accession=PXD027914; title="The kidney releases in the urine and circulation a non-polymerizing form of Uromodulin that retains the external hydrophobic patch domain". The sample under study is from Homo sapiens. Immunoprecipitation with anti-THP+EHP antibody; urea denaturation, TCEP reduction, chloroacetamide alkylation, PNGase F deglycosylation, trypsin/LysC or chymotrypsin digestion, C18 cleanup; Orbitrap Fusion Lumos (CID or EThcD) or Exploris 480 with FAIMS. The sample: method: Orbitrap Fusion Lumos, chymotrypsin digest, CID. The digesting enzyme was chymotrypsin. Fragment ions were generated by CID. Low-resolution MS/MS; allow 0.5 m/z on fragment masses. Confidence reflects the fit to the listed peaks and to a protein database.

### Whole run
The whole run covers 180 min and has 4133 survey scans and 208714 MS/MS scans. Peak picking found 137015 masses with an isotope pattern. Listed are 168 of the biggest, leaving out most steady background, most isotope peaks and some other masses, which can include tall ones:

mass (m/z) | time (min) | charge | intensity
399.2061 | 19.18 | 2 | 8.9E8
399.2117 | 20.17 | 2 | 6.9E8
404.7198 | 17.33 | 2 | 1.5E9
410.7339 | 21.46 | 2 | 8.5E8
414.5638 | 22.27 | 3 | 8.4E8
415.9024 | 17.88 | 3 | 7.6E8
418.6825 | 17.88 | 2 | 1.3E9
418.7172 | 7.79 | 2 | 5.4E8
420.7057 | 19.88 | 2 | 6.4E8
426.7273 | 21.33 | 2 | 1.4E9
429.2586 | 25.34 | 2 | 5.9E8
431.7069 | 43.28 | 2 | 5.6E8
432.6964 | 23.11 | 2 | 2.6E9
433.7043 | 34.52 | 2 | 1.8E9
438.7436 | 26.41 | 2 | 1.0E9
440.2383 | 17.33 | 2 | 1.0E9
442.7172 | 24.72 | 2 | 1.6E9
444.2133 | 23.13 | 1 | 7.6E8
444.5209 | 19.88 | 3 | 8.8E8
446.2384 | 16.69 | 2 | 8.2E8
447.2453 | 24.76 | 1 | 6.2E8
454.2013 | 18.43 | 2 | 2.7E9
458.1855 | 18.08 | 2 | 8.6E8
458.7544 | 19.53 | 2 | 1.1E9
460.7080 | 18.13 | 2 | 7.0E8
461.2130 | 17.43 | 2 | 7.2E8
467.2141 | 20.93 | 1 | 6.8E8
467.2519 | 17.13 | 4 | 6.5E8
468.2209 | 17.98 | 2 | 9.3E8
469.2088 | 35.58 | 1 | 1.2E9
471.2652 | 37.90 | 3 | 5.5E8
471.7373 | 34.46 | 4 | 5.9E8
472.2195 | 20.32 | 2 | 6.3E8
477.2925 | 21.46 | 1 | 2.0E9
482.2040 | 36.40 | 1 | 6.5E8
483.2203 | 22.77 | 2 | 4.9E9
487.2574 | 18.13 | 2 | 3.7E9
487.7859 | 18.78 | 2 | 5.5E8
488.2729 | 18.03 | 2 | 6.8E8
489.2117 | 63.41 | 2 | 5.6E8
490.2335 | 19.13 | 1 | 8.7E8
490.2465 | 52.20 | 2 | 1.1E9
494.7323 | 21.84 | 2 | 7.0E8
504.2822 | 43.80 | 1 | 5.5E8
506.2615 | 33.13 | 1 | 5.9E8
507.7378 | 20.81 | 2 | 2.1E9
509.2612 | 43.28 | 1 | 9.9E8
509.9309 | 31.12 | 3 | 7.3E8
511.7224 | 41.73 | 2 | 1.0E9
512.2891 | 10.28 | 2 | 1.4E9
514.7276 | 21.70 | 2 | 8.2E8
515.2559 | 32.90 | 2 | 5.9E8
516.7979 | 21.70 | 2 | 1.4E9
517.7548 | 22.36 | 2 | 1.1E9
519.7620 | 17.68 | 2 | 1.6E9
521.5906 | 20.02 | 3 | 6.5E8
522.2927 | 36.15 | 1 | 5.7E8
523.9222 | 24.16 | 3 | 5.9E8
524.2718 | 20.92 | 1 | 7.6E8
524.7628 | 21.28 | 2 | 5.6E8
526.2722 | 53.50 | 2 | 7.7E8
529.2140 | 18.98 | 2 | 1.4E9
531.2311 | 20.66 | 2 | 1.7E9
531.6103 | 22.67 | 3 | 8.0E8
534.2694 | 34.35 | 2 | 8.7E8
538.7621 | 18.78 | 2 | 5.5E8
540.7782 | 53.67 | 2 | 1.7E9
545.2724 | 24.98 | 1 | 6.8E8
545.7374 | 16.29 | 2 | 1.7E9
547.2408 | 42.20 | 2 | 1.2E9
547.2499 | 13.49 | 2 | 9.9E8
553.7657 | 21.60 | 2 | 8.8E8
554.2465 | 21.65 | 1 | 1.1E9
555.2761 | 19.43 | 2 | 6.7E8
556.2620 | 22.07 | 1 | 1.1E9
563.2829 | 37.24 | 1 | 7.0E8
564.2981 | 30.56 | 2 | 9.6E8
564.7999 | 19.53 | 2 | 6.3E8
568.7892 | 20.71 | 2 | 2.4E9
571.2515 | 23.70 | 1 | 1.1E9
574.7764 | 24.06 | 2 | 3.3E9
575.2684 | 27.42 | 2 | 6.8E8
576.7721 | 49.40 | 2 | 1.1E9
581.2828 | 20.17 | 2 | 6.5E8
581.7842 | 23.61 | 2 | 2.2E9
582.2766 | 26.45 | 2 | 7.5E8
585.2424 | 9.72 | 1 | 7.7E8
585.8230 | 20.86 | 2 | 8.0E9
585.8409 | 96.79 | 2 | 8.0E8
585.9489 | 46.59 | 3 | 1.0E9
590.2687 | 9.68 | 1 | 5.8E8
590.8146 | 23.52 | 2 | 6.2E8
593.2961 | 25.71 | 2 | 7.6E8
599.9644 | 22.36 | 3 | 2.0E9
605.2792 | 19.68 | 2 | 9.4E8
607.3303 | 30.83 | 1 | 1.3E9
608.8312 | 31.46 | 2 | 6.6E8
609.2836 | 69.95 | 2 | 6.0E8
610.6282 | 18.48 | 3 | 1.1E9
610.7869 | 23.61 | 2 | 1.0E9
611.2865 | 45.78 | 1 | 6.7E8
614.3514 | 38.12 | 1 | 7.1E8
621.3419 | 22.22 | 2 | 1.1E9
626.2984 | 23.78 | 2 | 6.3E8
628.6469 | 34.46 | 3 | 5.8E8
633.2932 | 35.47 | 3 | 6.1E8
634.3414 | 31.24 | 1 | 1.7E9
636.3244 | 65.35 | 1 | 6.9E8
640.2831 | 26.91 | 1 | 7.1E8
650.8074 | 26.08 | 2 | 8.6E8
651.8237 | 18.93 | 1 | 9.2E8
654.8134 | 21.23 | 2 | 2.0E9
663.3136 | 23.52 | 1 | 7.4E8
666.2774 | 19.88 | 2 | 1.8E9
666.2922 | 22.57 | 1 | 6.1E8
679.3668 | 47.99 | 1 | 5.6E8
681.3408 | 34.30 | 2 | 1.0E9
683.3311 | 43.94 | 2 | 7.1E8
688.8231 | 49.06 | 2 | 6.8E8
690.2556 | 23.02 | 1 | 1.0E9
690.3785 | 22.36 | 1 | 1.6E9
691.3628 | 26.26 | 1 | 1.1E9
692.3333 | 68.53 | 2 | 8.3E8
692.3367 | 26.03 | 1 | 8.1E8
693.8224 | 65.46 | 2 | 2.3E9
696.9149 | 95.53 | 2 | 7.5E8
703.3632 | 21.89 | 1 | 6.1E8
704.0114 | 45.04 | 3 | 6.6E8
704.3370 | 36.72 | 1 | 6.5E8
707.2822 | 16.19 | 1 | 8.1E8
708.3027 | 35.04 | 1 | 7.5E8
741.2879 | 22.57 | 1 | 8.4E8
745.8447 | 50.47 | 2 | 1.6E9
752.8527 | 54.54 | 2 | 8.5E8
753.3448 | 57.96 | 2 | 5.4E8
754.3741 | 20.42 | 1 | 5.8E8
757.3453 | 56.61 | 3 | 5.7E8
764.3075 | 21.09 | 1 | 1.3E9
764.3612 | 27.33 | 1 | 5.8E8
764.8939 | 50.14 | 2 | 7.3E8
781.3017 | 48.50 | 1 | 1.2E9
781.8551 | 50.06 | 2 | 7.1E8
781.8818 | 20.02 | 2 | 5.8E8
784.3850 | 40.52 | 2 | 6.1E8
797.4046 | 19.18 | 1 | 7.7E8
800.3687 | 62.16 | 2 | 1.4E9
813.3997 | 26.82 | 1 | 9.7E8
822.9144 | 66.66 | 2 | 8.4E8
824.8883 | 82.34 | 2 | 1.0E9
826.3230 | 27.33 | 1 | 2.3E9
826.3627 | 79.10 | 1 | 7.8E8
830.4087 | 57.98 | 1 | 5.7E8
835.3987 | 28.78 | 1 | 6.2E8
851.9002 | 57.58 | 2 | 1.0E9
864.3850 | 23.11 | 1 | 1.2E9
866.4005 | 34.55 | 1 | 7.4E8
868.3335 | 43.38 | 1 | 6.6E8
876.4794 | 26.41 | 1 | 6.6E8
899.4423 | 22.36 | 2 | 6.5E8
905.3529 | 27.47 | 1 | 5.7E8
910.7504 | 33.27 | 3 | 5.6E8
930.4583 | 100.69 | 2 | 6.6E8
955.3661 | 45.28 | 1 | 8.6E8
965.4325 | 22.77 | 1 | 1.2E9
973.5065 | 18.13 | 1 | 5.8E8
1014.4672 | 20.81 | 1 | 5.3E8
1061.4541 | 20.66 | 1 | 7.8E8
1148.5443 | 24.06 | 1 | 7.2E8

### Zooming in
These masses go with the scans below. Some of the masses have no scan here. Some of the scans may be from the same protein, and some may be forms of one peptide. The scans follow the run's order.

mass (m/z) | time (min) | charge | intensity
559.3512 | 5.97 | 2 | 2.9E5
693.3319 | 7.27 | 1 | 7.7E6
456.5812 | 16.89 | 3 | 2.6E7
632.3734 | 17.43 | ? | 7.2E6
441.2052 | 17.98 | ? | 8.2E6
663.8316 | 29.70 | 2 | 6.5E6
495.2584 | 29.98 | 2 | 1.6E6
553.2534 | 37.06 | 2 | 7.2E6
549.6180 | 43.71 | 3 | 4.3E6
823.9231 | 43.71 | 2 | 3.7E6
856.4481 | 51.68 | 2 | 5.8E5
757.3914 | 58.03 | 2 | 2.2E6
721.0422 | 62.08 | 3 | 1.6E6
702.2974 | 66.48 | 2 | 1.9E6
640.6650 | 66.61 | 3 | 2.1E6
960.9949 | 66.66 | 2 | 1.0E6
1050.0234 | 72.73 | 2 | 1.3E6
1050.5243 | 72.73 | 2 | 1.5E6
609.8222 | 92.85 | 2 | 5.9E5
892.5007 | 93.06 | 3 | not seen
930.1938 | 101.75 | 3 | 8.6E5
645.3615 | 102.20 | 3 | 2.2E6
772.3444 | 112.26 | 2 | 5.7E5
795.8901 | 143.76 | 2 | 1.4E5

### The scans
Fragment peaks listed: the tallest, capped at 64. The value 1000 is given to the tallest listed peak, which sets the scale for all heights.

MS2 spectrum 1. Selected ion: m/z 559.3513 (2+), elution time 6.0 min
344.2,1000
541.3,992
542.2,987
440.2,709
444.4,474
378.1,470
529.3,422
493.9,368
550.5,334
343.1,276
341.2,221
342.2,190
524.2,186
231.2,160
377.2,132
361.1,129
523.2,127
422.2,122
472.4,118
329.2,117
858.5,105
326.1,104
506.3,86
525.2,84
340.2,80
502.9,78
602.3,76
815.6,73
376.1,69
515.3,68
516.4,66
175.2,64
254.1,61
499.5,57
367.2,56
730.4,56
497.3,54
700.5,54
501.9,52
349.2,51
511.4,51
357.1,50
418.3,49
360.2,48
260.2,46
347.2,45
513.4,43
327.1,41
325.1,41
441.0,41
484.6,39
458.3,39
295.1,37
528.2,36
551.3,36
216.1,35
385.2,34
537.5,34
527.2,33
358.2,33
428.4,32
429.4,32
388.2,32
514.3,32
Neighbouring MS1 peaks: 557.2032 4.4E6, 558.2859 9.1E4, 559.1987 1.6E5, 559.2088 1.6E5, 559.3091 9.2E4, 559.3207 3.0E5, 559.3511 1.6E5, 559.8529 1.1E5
Rank 1: SSKDAIKKKL
Reliability: very likely, 90%
Fragment ions: 493.9: b9++; 550.5: precursor-H2O++; 472.4: y8++ or b5-NH3; 858.5: b8; 602.3: b6; 815.6: y7; 175.2: b2; 730.4: b7; 700.5: y6; 418.3: b4; 260.2: y2; 388.2: y3

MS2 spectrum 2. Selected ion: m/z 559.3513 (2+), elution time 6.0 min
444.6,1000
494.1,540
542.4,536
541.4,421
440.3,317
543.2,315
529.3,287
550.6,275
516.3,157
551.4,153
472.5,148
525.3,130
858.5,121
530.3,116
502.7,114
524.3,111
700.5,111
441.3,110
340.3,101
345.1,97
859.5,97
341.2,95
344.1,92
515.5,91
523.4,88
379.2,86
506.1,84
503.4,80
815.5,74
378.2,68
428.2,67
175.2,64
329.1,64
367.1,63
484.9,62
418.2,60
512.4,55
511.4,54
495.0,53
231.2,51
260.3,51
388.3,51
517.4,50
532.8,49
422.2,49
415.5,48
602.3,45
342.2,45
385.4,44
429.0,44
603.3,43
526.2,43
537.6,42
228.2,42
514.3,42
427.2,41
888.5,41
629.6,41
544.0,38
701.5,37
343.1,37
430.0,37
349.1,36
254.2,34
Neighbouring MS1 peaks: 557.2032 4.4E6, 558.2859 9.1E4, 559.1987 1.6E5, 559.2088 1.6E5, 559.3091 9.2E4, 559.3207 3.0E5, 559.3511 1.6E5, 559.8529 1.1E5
Same precursor as scan 1 and at about the same time. The peaks in common include that scan's b4, b6, b8, b9++, y2, y3, y6 and y7.
Rank 1: SSKDAIKKKL
Reliability: near certain, 99%
Fragment ions: 494.1: b9++; 550.6: precursor-H2O++; 516.3: y4; 472.5: y8++; 858.5: b8; 700.5: y6; 815.5: y7; 175.2: b2; 418.2: b4; 260.3: y2; 388.3: y3; 517.4: y4 isotope; 602.3: b6; 629.6: y5; 701.5: y6 isotope

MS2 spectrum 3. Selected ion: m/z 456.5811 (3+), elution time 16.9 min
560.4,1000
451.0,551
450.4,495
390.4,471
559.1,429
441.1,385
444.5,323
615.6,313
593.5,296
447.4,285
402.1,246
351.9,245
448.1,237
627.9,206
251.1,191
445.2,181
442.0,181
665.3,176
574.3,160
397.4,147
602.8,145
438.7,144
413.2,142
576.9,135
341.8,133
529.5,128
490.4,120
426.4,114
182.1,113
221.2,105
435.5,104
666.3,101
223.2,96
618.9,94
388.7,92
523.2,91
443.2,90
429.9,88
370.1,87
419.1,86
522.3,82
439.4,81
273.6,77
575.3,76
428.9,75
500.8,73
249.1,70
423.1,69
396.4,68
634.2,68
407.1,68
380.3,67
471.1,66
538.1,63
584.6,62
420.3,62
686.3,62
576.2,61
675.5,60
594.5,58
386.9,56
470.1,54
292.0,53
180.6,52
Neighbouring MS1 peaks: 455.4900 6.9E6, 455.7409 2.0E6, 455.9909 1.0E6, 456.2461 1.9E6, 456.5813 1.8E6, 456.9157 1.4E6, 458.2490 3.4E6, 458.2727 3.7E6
Rank 1: HLHGEKGKLGQY selected as M+1
Reliability: near certain, 99%
Fragment ions: 450.4: precursor-H2O+++; 559.1: y10++; 444.5: b8++; 615.6: y11++; 593.5: b11++; 351.9: b6++; 251.1: b2; 445.2: b4; 665.3: y6; 574.3: b5; 397.4: y7++; 529.5: b10++; 490.4: y9++; 182.1: y1; 666.3: y6 isotope; 223.2: a2 or b4++; 370.1: b3-H2O; 575.3: b5 isotope; 500.8: b9++; 380.3: b7++

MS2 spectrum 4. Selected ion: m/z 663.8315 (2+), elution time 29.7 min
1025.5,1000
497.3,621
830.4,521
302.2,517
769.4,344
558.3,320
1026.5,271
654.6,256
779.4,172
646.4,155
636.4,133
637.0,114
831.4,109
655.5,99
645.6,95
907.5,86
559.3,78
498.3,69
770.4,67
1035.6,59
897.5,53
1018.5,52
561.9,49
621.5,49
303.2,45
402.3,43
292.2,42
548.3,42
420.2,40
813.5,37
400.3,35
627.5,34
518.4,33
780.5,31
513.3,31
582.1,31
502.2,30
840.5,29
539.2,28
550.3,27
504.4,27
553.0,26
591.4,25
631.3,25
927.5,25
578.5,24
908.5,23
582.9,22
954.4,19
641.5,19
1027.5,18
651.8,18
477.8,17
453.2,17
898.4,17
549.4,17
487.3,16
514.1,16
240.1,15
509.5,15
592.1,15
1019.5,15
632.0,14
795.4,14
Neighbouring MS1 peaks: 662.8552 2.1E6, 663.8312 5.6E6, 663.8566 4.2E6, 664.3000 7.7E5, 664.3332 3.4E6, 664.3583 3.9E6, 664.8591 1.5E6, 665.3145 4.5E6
Rank 1: RTQTAPGGQGAPW
Reliability: near certain, 99%
Fragment ions: 1025.5: b11; 302.2: y2; 769.4: y8; 558.3: y5 or b5; 1026.5: b11 isotope; 654.6: precursor-H2O++; 770.4: y8 isotope; 897.5: b9; 840.5: y9; 898.4: b9 isotope; 487.3: b4

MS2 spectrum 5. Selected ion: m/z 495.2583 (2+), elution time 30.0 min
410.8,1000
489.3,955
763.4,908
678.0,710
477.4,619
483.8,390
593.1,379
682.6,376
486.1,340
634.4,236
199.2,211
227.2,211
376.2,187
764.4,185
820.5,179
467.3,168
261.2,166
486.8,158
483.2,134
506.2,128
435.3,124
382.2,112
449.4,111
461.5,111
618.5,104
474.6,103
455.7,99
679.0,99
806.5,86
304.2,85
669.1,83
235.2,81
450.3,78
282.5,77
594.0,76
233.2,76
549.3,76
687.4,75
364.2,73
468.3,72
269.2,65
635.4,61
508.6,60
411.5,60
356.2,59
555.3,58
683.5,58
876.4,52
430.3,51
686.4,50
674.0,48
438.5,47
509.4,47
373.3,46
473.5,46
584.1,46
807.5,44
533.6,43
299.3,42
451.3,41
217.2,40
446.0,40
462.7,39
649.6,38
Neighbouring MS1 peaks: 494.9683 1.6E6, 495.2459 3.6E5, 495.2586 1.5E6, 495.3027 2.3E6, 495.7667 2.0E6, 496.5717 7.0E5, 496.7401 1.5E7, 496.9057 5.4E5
Rank 1: LLEQAMER
Reliability: near certain, 99%
Fragment ions: 763.4: y6; 486.1: precursor-H2O++; 634.4: y5; 199.2: a2; 227.2: b2; 764.4: y6 isotope; 467.3: b4-NH3; 506.2: y4; 435.3: y3; 382.2: y6++; 304.2: y2; 468.3: b4-NH3 isotope; 635.4: y5 isotope; 356.2: b3; 555.3: b5; 876.4: y7; 686.4: b6

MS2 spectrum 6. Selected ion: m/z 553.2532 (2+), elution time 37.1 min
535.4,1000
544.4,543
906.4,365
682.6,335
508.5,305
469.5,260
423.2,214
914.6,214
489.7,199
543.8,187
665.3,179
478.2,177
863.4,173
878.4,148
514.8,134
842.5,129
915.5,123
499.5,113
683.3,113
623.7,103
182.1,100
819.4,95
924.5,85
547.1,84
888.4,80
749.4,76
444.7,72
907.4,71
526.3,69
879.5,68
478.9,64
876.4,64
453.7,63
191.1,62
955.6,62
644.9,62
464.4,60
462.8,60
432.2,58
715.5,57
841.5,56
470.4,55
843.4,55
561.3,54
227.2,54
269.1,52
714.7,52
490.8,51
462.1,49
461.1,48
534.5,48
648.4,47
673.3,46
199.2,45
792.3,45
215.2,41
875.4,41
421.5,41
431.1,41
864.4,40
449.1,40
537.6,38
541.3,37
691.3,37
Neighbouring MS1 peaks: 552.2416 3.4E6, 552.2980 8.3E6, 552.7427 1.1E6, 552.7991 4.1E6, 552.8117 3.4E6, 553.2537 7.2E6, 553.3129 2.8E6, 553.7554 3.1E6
Rank 1: EIATHMPGSY
Reliability: very likely, 95%
Fragment ions: 544.4: precursor-H2O++; 906.4: b9-H2O; 423.2: y4; 665.3: b6-H2O; 863.4: y8; 683.3: b6; 182.1: y1; 819.4: b8-H2O; 924.5: b9; 907.4: b9-H2O isotope; 432.2: y8++; 269.1: y2; 673.3: y6-H2O; 792.3: y7; 215.2: a2; 864.4: y8 isotope; 691.3: y6

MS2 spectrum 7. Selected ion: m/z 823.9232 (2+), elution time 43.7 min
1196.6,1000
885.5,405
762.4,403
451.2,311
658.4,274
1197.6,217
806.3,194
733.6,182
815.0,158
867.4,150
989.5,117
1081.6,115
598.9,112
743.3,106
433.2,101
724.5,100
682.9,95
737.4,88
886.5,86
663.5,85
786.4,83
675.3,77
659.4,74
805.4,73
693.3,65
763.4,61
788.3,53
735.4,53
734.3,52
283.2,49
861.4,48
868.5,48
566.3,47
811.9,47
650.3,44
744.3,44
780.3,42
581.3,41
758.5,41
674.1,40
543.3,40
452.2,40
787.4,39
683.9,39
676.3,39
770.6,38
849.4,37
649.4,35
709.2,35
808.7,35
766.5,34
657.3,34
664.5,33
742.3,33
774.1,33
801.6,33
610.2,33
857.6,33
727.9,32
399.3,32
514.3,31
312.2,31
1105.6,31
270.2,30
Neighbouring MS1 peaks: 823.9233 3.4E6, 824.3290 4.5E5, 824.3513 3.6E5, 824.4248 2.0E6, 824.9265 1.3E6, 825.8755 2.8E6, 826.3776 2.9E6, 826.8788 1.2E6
Rank 1: RIEGSDKVPVDPATY
Reliability: near certain, 99%
Fragment ions: 1196.6: b11; 885.5: b8; 762.4: y7; 451.2: y4; 658.4: b6; 1197.6: b11 isotope; 733.6: b14++; 815.0: precursor-H2O++; 867.4: b8-H2O; 989.5: y9; 1081.6: b10; 598.9: b11++; 433.2: y4-H2O; 724.5: b14-H2O++; 682.9: b13++; 886.5: b8 isotope; 786.4: b7; 659.4: b6 isotope; 763.4: y7 isotope; 283.2: y2; 861.4: y8; 566.3: y5; 543.3: b5; 452.2: y4 isotope; 787.4: b7 isotope; 399.3: b3; 270.2: b2

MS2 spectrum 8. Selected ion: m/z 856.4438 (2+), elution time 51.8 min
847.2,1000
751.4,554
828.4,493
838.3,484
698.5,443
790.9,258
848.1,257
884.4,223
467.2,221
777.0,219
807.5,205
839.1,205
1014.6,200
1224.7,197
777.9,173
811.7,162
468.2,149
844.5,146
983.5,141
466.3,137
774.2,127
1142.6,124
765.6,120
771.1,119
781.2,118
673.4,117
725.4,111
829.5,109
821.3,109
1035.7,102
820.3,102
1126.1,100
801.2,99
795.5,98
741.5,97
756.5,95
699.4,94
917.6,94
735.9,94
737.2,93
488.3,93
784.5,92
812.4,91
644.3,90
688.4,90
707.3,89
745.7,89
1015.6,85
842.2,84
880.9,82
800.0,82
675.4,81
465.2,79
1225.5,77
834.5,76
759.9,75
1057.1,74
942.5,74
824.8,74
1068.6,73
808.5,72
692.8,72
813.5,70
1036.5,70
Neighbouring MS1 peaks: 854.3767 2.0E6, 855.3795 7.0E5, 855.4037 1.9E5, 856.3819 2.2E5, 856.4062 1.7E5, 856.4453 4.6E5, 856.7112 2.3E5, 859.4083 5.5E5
Rank 1: VAAVTGAGAGEPSRPVC[Carbamidomethyl]L
Reliability: very likely, 90%
Fragment ions: 847.2: precursor-H2O++; 828.4: y7; 698.5: b9; 884.4: b11; 1014.6: y9; 1224.7: b14; 1142.6: y11; 829.5: y7 isotope; 699.4: b9 isotope; 735.9: y15++; 488.3: y4; 644.3: y5; 1015.6: y9 isotope; 1225.5: b14 isotope; 1068.6: b13

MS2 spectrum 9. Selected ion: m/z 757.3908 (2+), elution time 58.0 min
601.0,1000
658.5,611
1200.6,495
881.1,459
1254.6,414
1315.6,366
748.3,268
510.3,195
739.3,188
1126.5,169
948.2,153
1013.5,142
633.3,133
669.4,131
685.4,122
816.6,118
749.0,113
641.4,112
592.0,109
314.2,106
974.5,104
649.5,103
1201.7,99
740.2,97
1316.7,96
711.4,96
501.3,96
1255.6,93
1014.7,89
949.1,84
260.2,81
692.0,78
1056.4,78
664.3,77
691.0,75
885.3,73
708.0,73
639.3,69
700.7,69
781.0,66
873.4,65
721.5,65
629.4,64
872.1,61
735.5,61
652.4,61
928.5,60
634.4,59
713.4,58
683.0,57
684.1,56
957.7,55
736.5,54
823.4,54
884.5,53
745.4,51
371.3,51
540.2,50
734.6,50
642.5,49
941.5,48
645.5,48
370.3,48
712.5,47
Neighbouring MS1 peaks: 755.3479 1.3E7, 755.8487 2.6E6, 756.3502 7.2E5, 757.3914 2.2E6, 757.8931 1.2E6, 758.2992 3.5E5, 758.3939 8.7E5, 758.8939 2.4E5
Rank 1: VVDPETDEQLQKL
Reliability: near certain, 99%
Fragment ions: 601.0: y10++; 658.5: y11++; 1200.6: y10; 1254.6: b11; 1315.6: y11; 748.3: precursor-H2O++; 1126.5: b10; 1013.5: b9; 641.4: b6; 592.0: y10-H2O++; 314.2: b3; 974.5: y8; 649.5: y11-H2O++; 1201.7: y10 isotope; 1316.7: y11 isotope; 501.3: y4; 1255.6: b11 isotope; 260.2: y2; 885.3: b8; 708.0: y12++; 873.4: y7; 629.4: y5; 371.3: y3-NH3; 540.2: b5; 642.5: b6 isotope; 370.3: y3-H2O

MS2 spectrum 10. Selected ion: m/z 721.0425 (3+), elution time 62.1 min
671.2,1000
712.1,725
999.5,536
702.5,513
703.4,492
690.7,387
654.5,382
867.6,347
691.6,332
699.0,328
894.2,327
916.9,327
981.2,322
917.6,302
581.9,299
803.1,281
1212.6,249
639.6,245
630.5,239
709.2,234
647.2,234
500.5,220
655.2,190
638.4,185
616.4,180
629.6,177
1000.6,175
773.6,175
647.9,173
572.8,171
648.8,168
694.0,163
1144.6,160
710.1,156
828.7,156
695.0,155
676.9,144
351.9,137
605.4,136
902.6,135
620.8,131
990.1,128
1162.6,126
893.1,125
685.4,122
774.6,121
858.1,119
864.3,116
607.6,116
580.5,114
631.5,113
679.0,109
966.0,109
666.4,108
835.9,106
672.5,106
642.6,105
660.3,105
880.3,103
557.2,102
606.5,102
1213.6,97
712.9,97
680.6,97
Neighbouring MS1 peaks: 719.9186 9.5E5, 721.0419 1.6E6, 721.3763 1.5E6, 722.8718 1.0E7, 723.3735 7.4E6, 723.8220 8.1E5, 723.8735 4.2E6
Rank 1: SLKVEC[Carbamidomethyl]GPKYPEAPPSVRF
Reliability: near certain, 99%
Fragment ions: 999.5: y9 or b9; 702.5: y6; 654.5: y17+++; 867.6: y15++; 916.9: y16++; 981.2: y17++; 581.9: y10++ or b10++; 803.1: y14++; 630.5: b11++; 500.5: y9++ or b9++; 773.6: y7; 1144.6: b10-H2O or y10-H2O; 351.9: y6++; 605.4: y5; 902.6: y8; 1162.6: y10 or b10; 685.4: y6-NH3 or y12-H2O++; 557.2: b5

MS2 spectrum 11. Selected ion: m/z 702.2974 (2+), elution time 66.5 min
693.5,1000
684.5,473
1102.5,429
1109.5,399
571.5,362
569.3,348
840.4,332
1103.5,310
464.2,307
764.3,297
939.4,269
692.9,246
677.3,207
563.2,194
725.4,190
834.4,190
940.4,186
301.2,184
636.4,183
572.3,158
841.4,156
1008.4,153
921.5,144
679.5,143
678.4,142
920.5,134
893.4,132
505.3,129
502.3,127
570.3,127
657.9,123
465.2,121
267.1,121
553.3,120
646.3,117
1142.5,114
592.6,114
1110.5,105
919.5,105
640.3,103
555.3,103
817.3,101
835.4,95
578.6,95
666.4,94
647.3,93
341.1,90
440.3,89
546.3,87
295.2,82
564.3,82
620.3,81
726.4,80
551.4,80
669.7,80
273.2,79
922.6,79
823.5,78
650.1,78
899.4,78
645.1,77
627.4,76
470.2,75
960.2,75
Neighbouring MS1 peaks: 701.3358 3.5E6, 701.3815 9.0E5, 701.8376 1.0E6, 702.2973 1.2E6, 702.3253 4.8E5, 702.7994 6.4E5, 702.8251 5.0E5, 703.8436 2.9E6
Rank 1: FFTDESGDSRGW
Reliability: near certain, 99%
Fragment ions: 693.5: precursor-H2O++; 1109.5: y10; 764.3: y7; 677.3: y6; 1008.4: y9; 893.4: y8; 505.3: y4; 267.1: a2; 1142.5: b10; 1110.5: y10 isotope; 640.3: b5; 555.3: y10++; 295.2: b2; 620.3: y5; 899.4: b8

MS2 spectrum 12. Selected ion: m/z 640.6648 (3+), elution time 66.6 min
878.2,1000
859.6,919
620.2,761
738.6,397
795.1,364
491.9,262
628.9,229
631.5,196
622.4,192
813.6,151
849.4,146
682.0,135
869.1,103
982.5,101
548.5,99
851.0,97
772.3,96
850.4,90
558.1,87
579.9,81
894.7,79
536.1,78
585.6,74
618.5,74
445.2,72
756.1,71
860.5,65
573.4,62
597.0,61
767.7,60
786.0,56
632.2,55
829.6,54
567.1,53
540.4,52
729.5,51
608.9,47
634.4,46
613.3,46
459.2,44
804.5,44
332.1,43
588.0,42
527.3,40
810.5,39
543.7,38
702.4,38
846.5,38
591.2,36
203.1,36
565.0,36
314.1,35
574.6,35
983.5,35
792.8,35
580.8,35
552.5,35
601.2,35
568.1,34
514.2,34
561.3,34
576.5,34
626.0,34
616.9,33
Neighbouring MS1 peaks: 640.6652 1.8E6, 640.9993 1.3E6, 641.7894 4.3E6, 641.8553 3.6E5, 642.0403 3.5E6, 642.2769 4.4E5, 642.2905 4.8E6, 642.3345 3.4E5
Rank 1: TTEIIKC[Carbamidomethyl]PQPKTLDEF
Reliability: near certain, 99%
Fragment ions: 878.2: b15++; 859.6: y14++; 738.6: y12++; 795.1: y13++; 813.6: b14++; 849.4: y7; 682.0: y11++; 869.1: b15-H2O++; 850.4: y7 isotope; 558.1: b5; 445.2: b4; 332.1: b3; 846.5: b7; 203.1: b2; 314.1: b3-H2O

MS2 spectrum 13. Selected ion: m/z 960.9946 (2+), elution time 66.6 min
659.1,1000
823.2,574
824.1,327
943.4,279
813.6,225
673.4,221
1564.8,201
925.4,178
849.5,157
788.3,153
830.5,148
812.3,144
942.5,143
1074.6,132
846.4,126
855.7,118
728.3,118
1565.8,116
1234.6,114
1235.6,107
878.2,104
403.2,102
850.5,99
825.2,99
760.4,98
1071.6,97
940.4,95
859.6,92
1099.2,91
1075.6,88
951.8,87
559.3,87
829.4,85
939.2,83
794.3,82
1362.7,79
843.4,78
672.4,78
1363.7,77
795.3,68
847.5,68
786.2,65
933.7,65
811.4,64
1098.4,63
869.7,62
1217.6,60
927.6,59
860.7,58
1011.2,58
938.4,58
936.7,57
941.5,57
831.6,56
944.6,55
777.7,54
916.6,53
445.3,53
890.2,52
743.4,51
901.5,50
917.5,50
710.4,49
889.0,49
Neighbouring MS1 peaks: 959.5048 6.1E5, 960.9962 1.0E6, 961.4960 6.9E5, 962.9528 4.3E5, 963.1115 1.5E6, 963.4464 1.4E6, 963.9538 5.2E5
Rank 1: TTEIIKC[Carbamidomethyl]PQPKTLDEF selected as M+1
Reliability: near certain, 99%
Fragment ions: 943.4: b8; 813.6: b14++; 925.4: b8-H2O; 849.5: y7; 1074.6: y9; 846.4: b7; 1234.6: y10; 1235.6: y10 isotope; 850.5: y7 isotope; 1071.6: b9; 859.6: y14++; 1075.6: y9 isotope; 951.8: precursor-H2O++; 829.4: b7-NH3; 1362.7: y11; 1363.7: y11 isotope; 847.5: b7 isotope; 1217.6: y10-NH3; 944.6: b8 isotope; 445.3: b4

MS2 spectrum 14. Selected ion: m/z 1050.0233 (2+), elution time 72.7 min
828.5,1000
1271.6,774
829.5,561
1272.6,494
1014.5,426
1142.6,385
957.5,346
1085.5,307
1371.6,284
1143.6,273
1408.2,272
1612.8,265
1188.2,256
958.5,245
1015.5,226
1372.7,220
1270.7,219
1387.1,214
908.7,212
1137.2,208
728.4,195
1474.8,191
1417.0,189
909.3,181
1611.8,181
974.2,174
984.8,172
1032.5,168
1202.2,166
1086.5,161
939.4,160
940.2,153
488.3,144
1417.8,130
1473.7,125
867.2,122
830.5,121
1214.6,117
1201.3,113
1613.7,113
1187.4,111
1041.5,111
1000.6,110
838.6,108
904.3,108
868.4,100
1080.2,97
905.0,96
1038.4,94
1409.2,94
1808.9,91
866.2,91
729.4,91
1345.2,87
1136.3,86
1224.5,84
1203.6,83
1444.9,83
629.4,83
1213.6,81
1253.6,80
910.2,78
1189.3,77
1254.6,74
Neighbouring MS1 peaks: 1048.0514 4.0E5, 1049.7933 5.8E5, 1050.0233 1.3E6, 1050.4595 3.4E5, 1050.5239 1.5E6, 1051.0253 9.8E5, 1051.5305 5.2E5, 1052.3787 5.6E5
Against scan 8, the neutral mass is about 387.16 Da heavier. The peaks in common include that scan's y4, y7 and y11. Shifted by that mass: that scan's b11 to 1271.6 (b14 here), b14 to 1611.8 (b17 here).
Rank 1: C[Carbamidomethyl]VQVAAVTGAGAGEPSRPVC[Carbamidomethyl]L
Reliability: near certain, 99%
Fragment ions: 828.5: y7; 1271.6: b14; 1272.6: b14 isotope; 1014.5: y9 or b11; 1142.6: y11; 957.5: y8 or b10; 1085.5: y10; 1371.6: y14; 1143.6: y11 isotope; 1612.8: y17; 1372.7: y14 isotope; 1270.7: y13; 728.4: b7; 1611.8: b17; 1086.5: y10 isotope; 488.3: y4; 1613.7: y17 isotope; 729.4: b7 isotope; 629.4: b6; 1213.6: y12

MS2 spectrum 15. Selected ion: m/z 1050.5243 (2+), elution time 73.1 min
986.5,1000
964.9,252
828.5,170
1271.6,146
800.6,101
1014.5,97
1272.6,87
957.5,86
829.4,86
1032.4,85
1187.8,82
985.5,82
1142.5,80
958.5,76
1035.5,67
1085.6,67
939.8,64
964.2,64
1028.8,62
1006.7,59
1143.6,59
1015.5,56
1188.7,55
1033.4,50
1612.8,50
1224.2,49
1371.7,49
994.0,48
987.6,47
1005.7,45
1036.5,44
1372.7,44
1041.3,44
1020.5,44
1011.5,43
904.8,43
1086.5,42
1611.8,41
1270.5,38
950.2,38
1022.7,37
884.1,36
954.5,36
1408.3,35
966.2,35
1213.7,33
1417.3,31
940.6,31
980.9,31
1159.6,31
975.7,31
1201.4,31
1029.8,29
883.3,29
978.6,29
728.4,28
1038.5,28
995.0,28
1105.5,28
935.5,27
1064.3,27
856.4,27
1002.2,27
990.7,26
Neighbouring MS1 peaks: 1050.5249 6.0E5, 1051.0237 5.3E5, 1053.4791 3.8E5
Rank 1: C[Carbamidomethyl]VQVAAVTGAGAGEPSRPVC[Carbamidomethyl]L selected as M+1
Reliability: near certain, 99%
Fragment ions: 986.5: a11; 828.5: y7; 1271.6: b14; 1014.5: y9 or b11; 1272.6: b14 isotope; 957.5: y8 or b10; 829.4: b8; 1142.5: y11 or b13; 1612.8: y17; 1371.7: y14; 1372.7: y14 isotope; 1611.8: b17; 1213.7: y12; 728.4: b7; 856.4: y18++

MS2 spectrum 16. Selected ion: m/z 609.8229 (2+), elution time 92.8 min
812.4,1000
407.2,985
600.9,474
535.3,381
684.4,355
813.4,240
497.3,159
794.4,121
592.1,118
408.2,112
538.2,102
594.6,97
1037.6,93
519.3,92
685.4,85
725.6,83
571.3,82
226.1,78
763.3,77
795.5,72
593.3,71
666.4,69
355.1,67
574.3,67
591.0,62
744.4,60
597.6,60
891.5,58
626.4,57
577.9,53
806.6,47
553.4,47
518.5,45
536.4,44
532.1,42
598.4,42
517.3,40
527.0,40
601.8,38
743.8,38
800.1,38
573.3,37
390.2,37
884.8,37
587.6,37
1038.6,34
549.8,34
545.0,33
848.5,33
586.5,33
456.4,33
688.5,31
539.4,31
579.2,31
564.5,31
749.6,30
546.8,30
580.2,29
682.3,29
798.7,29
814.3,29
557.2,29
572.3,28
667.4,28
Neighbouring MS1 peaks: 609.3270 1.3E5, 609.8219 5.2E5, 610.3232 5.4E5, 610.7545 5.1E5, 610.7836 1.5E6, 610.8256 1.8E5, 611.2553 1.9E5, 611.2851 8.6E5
Rank 1: TIIQN[Deamidated]LQPQY
Reliability: near certain, 98%
Fragment ions: 812.4: b7; 407.2: y3; 600.9: precursor-H2O++; 535.3: y4; 684.4: b6; 813.4: b7 isotope; 794.4: b7-H2O; 408.2: y3 isotope; 1037.6: b9; 685.4: b6 isotope; 571.3: b5; 763.3: y6; 666.4: b6-H2O; 553.4: b5-H2O; 536.4: y4 isotope; 517.3: y4-H2O; 390.2: y3-NH3; 1038.6: b9 isotope; 456.4: b4; 572.3: b5 isotope

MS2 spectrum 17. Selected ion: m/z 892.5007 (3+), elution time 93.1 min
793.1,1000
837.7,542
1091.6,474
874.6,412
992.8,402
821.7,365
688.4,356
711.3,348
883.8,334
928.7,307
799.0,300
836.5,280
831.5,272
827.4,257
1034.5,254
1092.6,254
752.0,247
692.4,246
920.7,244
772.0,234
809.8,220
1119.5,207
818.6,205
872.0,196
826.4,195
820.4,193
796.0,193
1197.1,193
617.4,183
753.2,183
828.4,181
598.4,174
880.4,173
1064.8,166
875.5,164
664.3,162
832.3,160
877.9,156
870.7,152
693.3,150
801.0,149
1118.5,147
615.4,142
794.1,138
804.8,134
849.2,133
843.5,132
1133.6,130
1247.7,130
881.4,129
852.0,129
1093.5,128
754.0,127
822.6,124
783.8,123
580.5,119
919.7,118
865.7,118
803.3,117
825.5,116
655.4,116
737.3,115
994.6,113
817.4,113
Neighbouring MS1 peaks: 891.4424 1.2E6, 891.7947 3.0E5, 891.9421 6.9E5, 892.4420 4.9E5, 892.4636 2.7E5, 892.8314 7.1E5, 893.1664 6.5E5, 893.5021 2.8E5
Rank 1: LRLPEKVPSAPPQEVTLKPGN[Deamidated]GTVF
Reliability: likely, 80%
Could also be: another sequence or form - long shot, 20%
Fragment ions: 793.1: y15++; 837.7: b24+++; 1091.6: b10; 992.8: b18++; 821.7: b15++; 928.7: b17++; 836.5: b7; 1034.5: y10; 1092.6: b10 isotope; 692.4: y7; 920.7: y18++; 772.0: b14++; 872.0: y17++ or b16++; 820.4: y8; 1133.6: y11; 737.3: b6

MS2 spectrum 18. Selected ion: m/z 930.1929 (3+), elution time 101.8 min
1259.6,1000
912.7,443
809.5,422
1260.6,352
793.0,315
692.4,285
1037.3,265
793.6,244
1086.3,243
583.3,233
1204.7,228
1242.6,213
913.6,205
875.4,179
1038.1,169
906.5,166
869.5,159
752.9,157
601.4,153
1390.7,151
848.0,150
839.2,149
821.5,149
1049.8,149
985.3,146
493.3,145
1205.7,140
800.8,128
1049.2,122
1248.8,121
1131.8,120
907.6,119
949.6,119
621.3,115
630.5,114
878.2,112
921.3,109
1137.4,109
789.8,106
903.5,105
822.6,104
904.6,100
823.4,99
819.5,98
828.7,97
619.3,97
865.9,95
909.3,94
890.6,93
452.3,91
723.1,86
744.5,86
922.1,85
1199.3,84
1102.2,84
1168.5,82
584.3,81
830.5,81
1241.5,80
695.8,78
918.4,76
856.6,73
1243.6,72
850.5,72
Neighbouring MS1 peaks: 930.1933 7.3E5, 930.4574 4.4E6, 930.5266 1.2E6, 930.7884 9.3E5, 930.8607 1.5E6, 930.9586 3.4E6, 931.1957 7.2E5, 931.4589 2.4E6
Rank 1: LLRLPEKVPSAPPQEVTLKPGN[Deamidated]GTVF
Reliability: likely, 75%
Could also be: another sequence or form - long shot, 25%
Fragment ions: 793.0: y15++; 692.4: y7; 1204.7: b11; 1390.7: y13; 985.3: b18++; 1205.7: b11 isotope; 1049.2: b19++; 949.6: b8; 878.2: b16++; 819.5: b15-H2O++ or y16-H2O++; 828.7: b15++ or y16++; 744.5: y14++; 695.8: y13++; 850.5: b7

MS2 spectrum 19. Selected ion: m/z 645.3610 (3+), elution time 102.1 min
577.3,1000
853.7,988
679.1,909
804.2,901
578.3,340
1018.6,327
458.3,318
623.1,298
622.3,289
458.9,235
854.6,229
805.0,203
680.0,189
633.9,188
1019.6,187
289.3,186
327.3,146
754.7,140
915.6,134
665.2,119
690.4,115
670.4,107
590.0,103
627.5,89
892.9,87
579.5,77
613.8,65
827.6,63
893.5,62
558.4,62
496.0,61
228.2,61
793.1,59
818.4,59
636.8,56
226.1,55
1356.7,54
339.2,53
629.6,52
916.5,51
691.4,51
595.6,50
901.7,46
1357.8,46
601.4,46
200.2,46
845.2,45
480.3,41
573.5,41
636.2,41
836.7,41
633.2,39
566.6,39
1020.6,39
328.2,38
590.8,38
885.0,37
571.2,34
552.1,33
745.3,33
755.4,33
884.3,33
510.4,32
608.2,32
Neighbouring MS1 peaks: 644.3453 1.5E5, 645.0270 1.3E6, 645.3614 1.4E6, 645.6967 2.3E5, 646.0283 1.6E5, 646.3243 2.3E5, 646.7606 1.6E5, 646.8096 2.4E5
Rank 1: VEAFNKILNSKNLLPAY
Reliability: likely, 75%
Could also be: VKRGHIVHNWKARWF - long shot, 15%
More than one sequence is compatible with the scan.
Fragment ions for the first candidate: 853.7: y15++; 458.3: b8++; 623.1: b11++; 915.6: b8; 690.4: y6; 793.1: b14++; 916.5: b8 isotope; 691.4: y6 isotope; 510.4: y9++

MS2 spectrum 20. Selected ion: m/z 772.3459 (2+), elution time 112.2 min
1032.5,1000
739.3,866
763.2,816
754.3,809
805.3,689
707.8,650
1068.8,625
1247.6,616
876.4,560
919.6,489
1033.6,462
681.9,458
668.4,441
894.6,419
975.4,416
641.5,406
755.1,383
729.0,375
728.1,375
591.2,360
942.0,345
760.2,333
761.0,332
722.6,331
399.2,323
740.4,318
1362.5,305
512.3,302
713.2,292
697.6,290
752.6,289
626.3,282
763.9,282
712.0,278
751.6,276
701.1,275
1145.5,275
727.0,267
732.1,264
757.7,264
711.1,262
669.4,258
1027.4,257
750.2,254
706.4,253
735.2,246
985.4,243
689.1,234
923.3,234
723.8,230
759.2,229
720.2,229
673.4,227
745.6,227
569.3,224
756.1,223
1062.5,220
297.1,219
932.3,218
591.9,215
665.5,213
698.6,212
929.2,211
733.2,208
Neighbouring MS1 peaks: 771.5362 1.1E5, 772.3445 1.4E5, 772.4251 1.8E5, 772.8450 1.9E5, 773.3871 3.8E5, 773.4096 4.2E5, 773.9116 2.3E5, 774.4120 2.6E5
Rank 1: [Gln->pyro-Glu]-QSAELGGLHWGQDY
Reliability: near certain, 99%
Fragment ions: 1032.5: y9; 739.3: b8; 763.2: precursor-H2O++; 805.3: y6; 1247.6: b12; 876.4: b9; 1033.6: y9 isotope; 681.9: b13++; 668.4: y5; 975.4: y8; 399.2: b4; 740.4: b8 isotope; 1362.5: b13; 512.3: b5; 626.3: b7; 1145.5: y10; 569.3: b6; 1062.5: b10; 297.1: y2

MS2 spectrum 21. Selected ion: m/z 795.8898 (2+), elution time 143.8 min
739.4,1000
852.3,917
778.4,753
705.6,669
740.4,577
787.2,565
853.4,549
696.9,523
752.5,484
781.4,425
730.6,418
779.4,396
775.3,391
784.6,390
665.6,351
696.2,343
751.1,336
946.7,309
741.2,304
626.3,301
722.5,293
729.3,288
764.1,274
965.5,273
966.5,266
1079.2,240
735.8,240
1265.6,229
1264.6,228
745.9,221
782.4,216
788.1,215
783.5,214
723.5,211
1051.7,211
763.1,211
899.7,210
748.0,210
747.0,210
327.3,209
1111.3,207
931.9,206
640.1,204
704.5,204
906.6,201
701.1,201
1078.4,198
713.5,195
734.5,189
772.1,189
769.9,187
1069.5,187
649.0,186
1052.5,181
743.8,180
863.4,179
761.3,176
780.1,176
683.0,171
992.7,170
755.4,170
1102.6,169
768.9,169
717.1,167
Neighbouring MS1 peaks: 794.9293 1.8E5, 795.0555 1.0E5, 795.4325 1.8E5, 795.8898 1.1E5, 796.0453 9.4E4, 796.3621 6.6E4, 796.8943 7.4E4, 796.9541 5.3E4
Rank 1: GHMEAVNLLSSNRY
Reliability: very likely, 90%
Fragment ions: 739.4: y6; 852.3: y7 or b8; 740.4: y6 isotope; 787.2: precursor-H2O++; 626.3: y5; 965.5: b9; 966.5: y8; 1265.6: y11

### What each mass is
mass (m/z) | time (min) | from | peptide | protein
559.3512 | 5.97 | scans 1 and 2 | SSKDAIKKKL | CFL1
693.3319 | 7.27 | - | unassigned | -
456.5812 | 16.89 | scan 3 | HLHGEKGKLGQY selected as M+1 | NHERF1
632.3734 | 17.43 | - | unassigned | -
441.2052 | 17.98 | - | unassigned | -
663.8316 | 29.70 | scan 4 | RTQTAPGGQGAPW | ROBO4
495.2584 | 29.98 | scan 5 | LLEQAMER | ROBO4
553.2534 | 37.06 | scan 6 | EIATHMPGSY | ROBO4
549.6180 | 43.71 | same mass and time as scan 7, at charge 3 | RIEGSDKVPVDPATY | GSN of Bos taurus, a contaminant
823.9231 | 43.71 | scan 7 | RIEGSDKVPVDPATY | GSN of Bos taurus, a contaminant
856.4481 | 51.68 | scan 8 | VAAVTGAGAGEPSRPVC[Carbamidomethyl]L | ROBO4
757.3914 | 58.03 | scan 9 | VVDPETDEQLQKL | NHERF1
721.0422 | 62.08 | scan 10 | SLKVEC[Carbamidomethyl]GPKYPEAPPSVRF | UBE2V2
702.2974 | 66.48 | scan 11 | FFTDESGDSRGW | C1R
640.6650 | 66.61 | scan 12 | TTEIIKC[Carbamidomethyl]PQPKTLDEF | C1R
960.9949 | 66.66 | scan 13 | TTEIIKC[Carbamidomethyl]PQPKTLDEF selected as M+1 | C1R
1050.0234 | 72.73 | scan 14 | C[Carbamidomethyl]VQVAAVTGAGAGEPSRPVC[Carbamidomethyl]L | ROBO4
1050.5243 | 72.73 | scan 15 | C[Carbamidomethyl]VQVAAVTGAGAGEPSRPVC[Carbamidomethyl]L selected as M+1 | ROBO4
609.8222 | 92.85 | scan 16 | TIIQN[Deamidated]LQPQY | C1R
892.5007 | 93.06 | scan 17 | LRLPEKVPSAPPQEVTLKPGN[Deamidated]GTVF (uncertain) | ROBO4, if the peptide is right
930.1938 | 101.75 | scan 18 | LLRLPEKVPSAPPQEVTLKPGN[Deamidated]GTVF (uncertain) | ROBO4, if the peptide is right
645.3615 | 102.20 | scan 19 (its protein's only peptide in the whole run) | VEAFNKILNSKNLLPAY (uncertain) | ZNF687, if the peptide is right (rests on one peptide)
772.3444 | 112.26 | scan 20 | [Gln->pyro-Glu]-QSAELGGLHWGQDY | ROBO4
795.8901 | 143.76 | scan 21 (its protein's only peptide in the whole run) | GHMEAVNLLSSNRY | AP2A2 (rests on one peptide)

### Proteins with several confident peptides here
- Scans 3 and 9: 2 peptides of Na(+)/H(+) exchange regulatory cofactor NHE-RF1 (NHERF1, O14745). These scans cover residues 27-38 and 90-102 of its 358 residues.
- Scans 4, 5, 6, 8, 14, 15 and 20: 6 peptides of Roundabout homolog 4 (ROBO4, Q8WZ75). These scans cover residues 285-297, 306-319 and 407-445 of its 1007 residues. Scans 17 and 18 may belong here too.
- Scans 11, 12, 13 and 16: 3 peptides of Complement C1r subcomponent (C1R, P00736). These scans cover residues 287-298 and 303-328 of its 705 residues.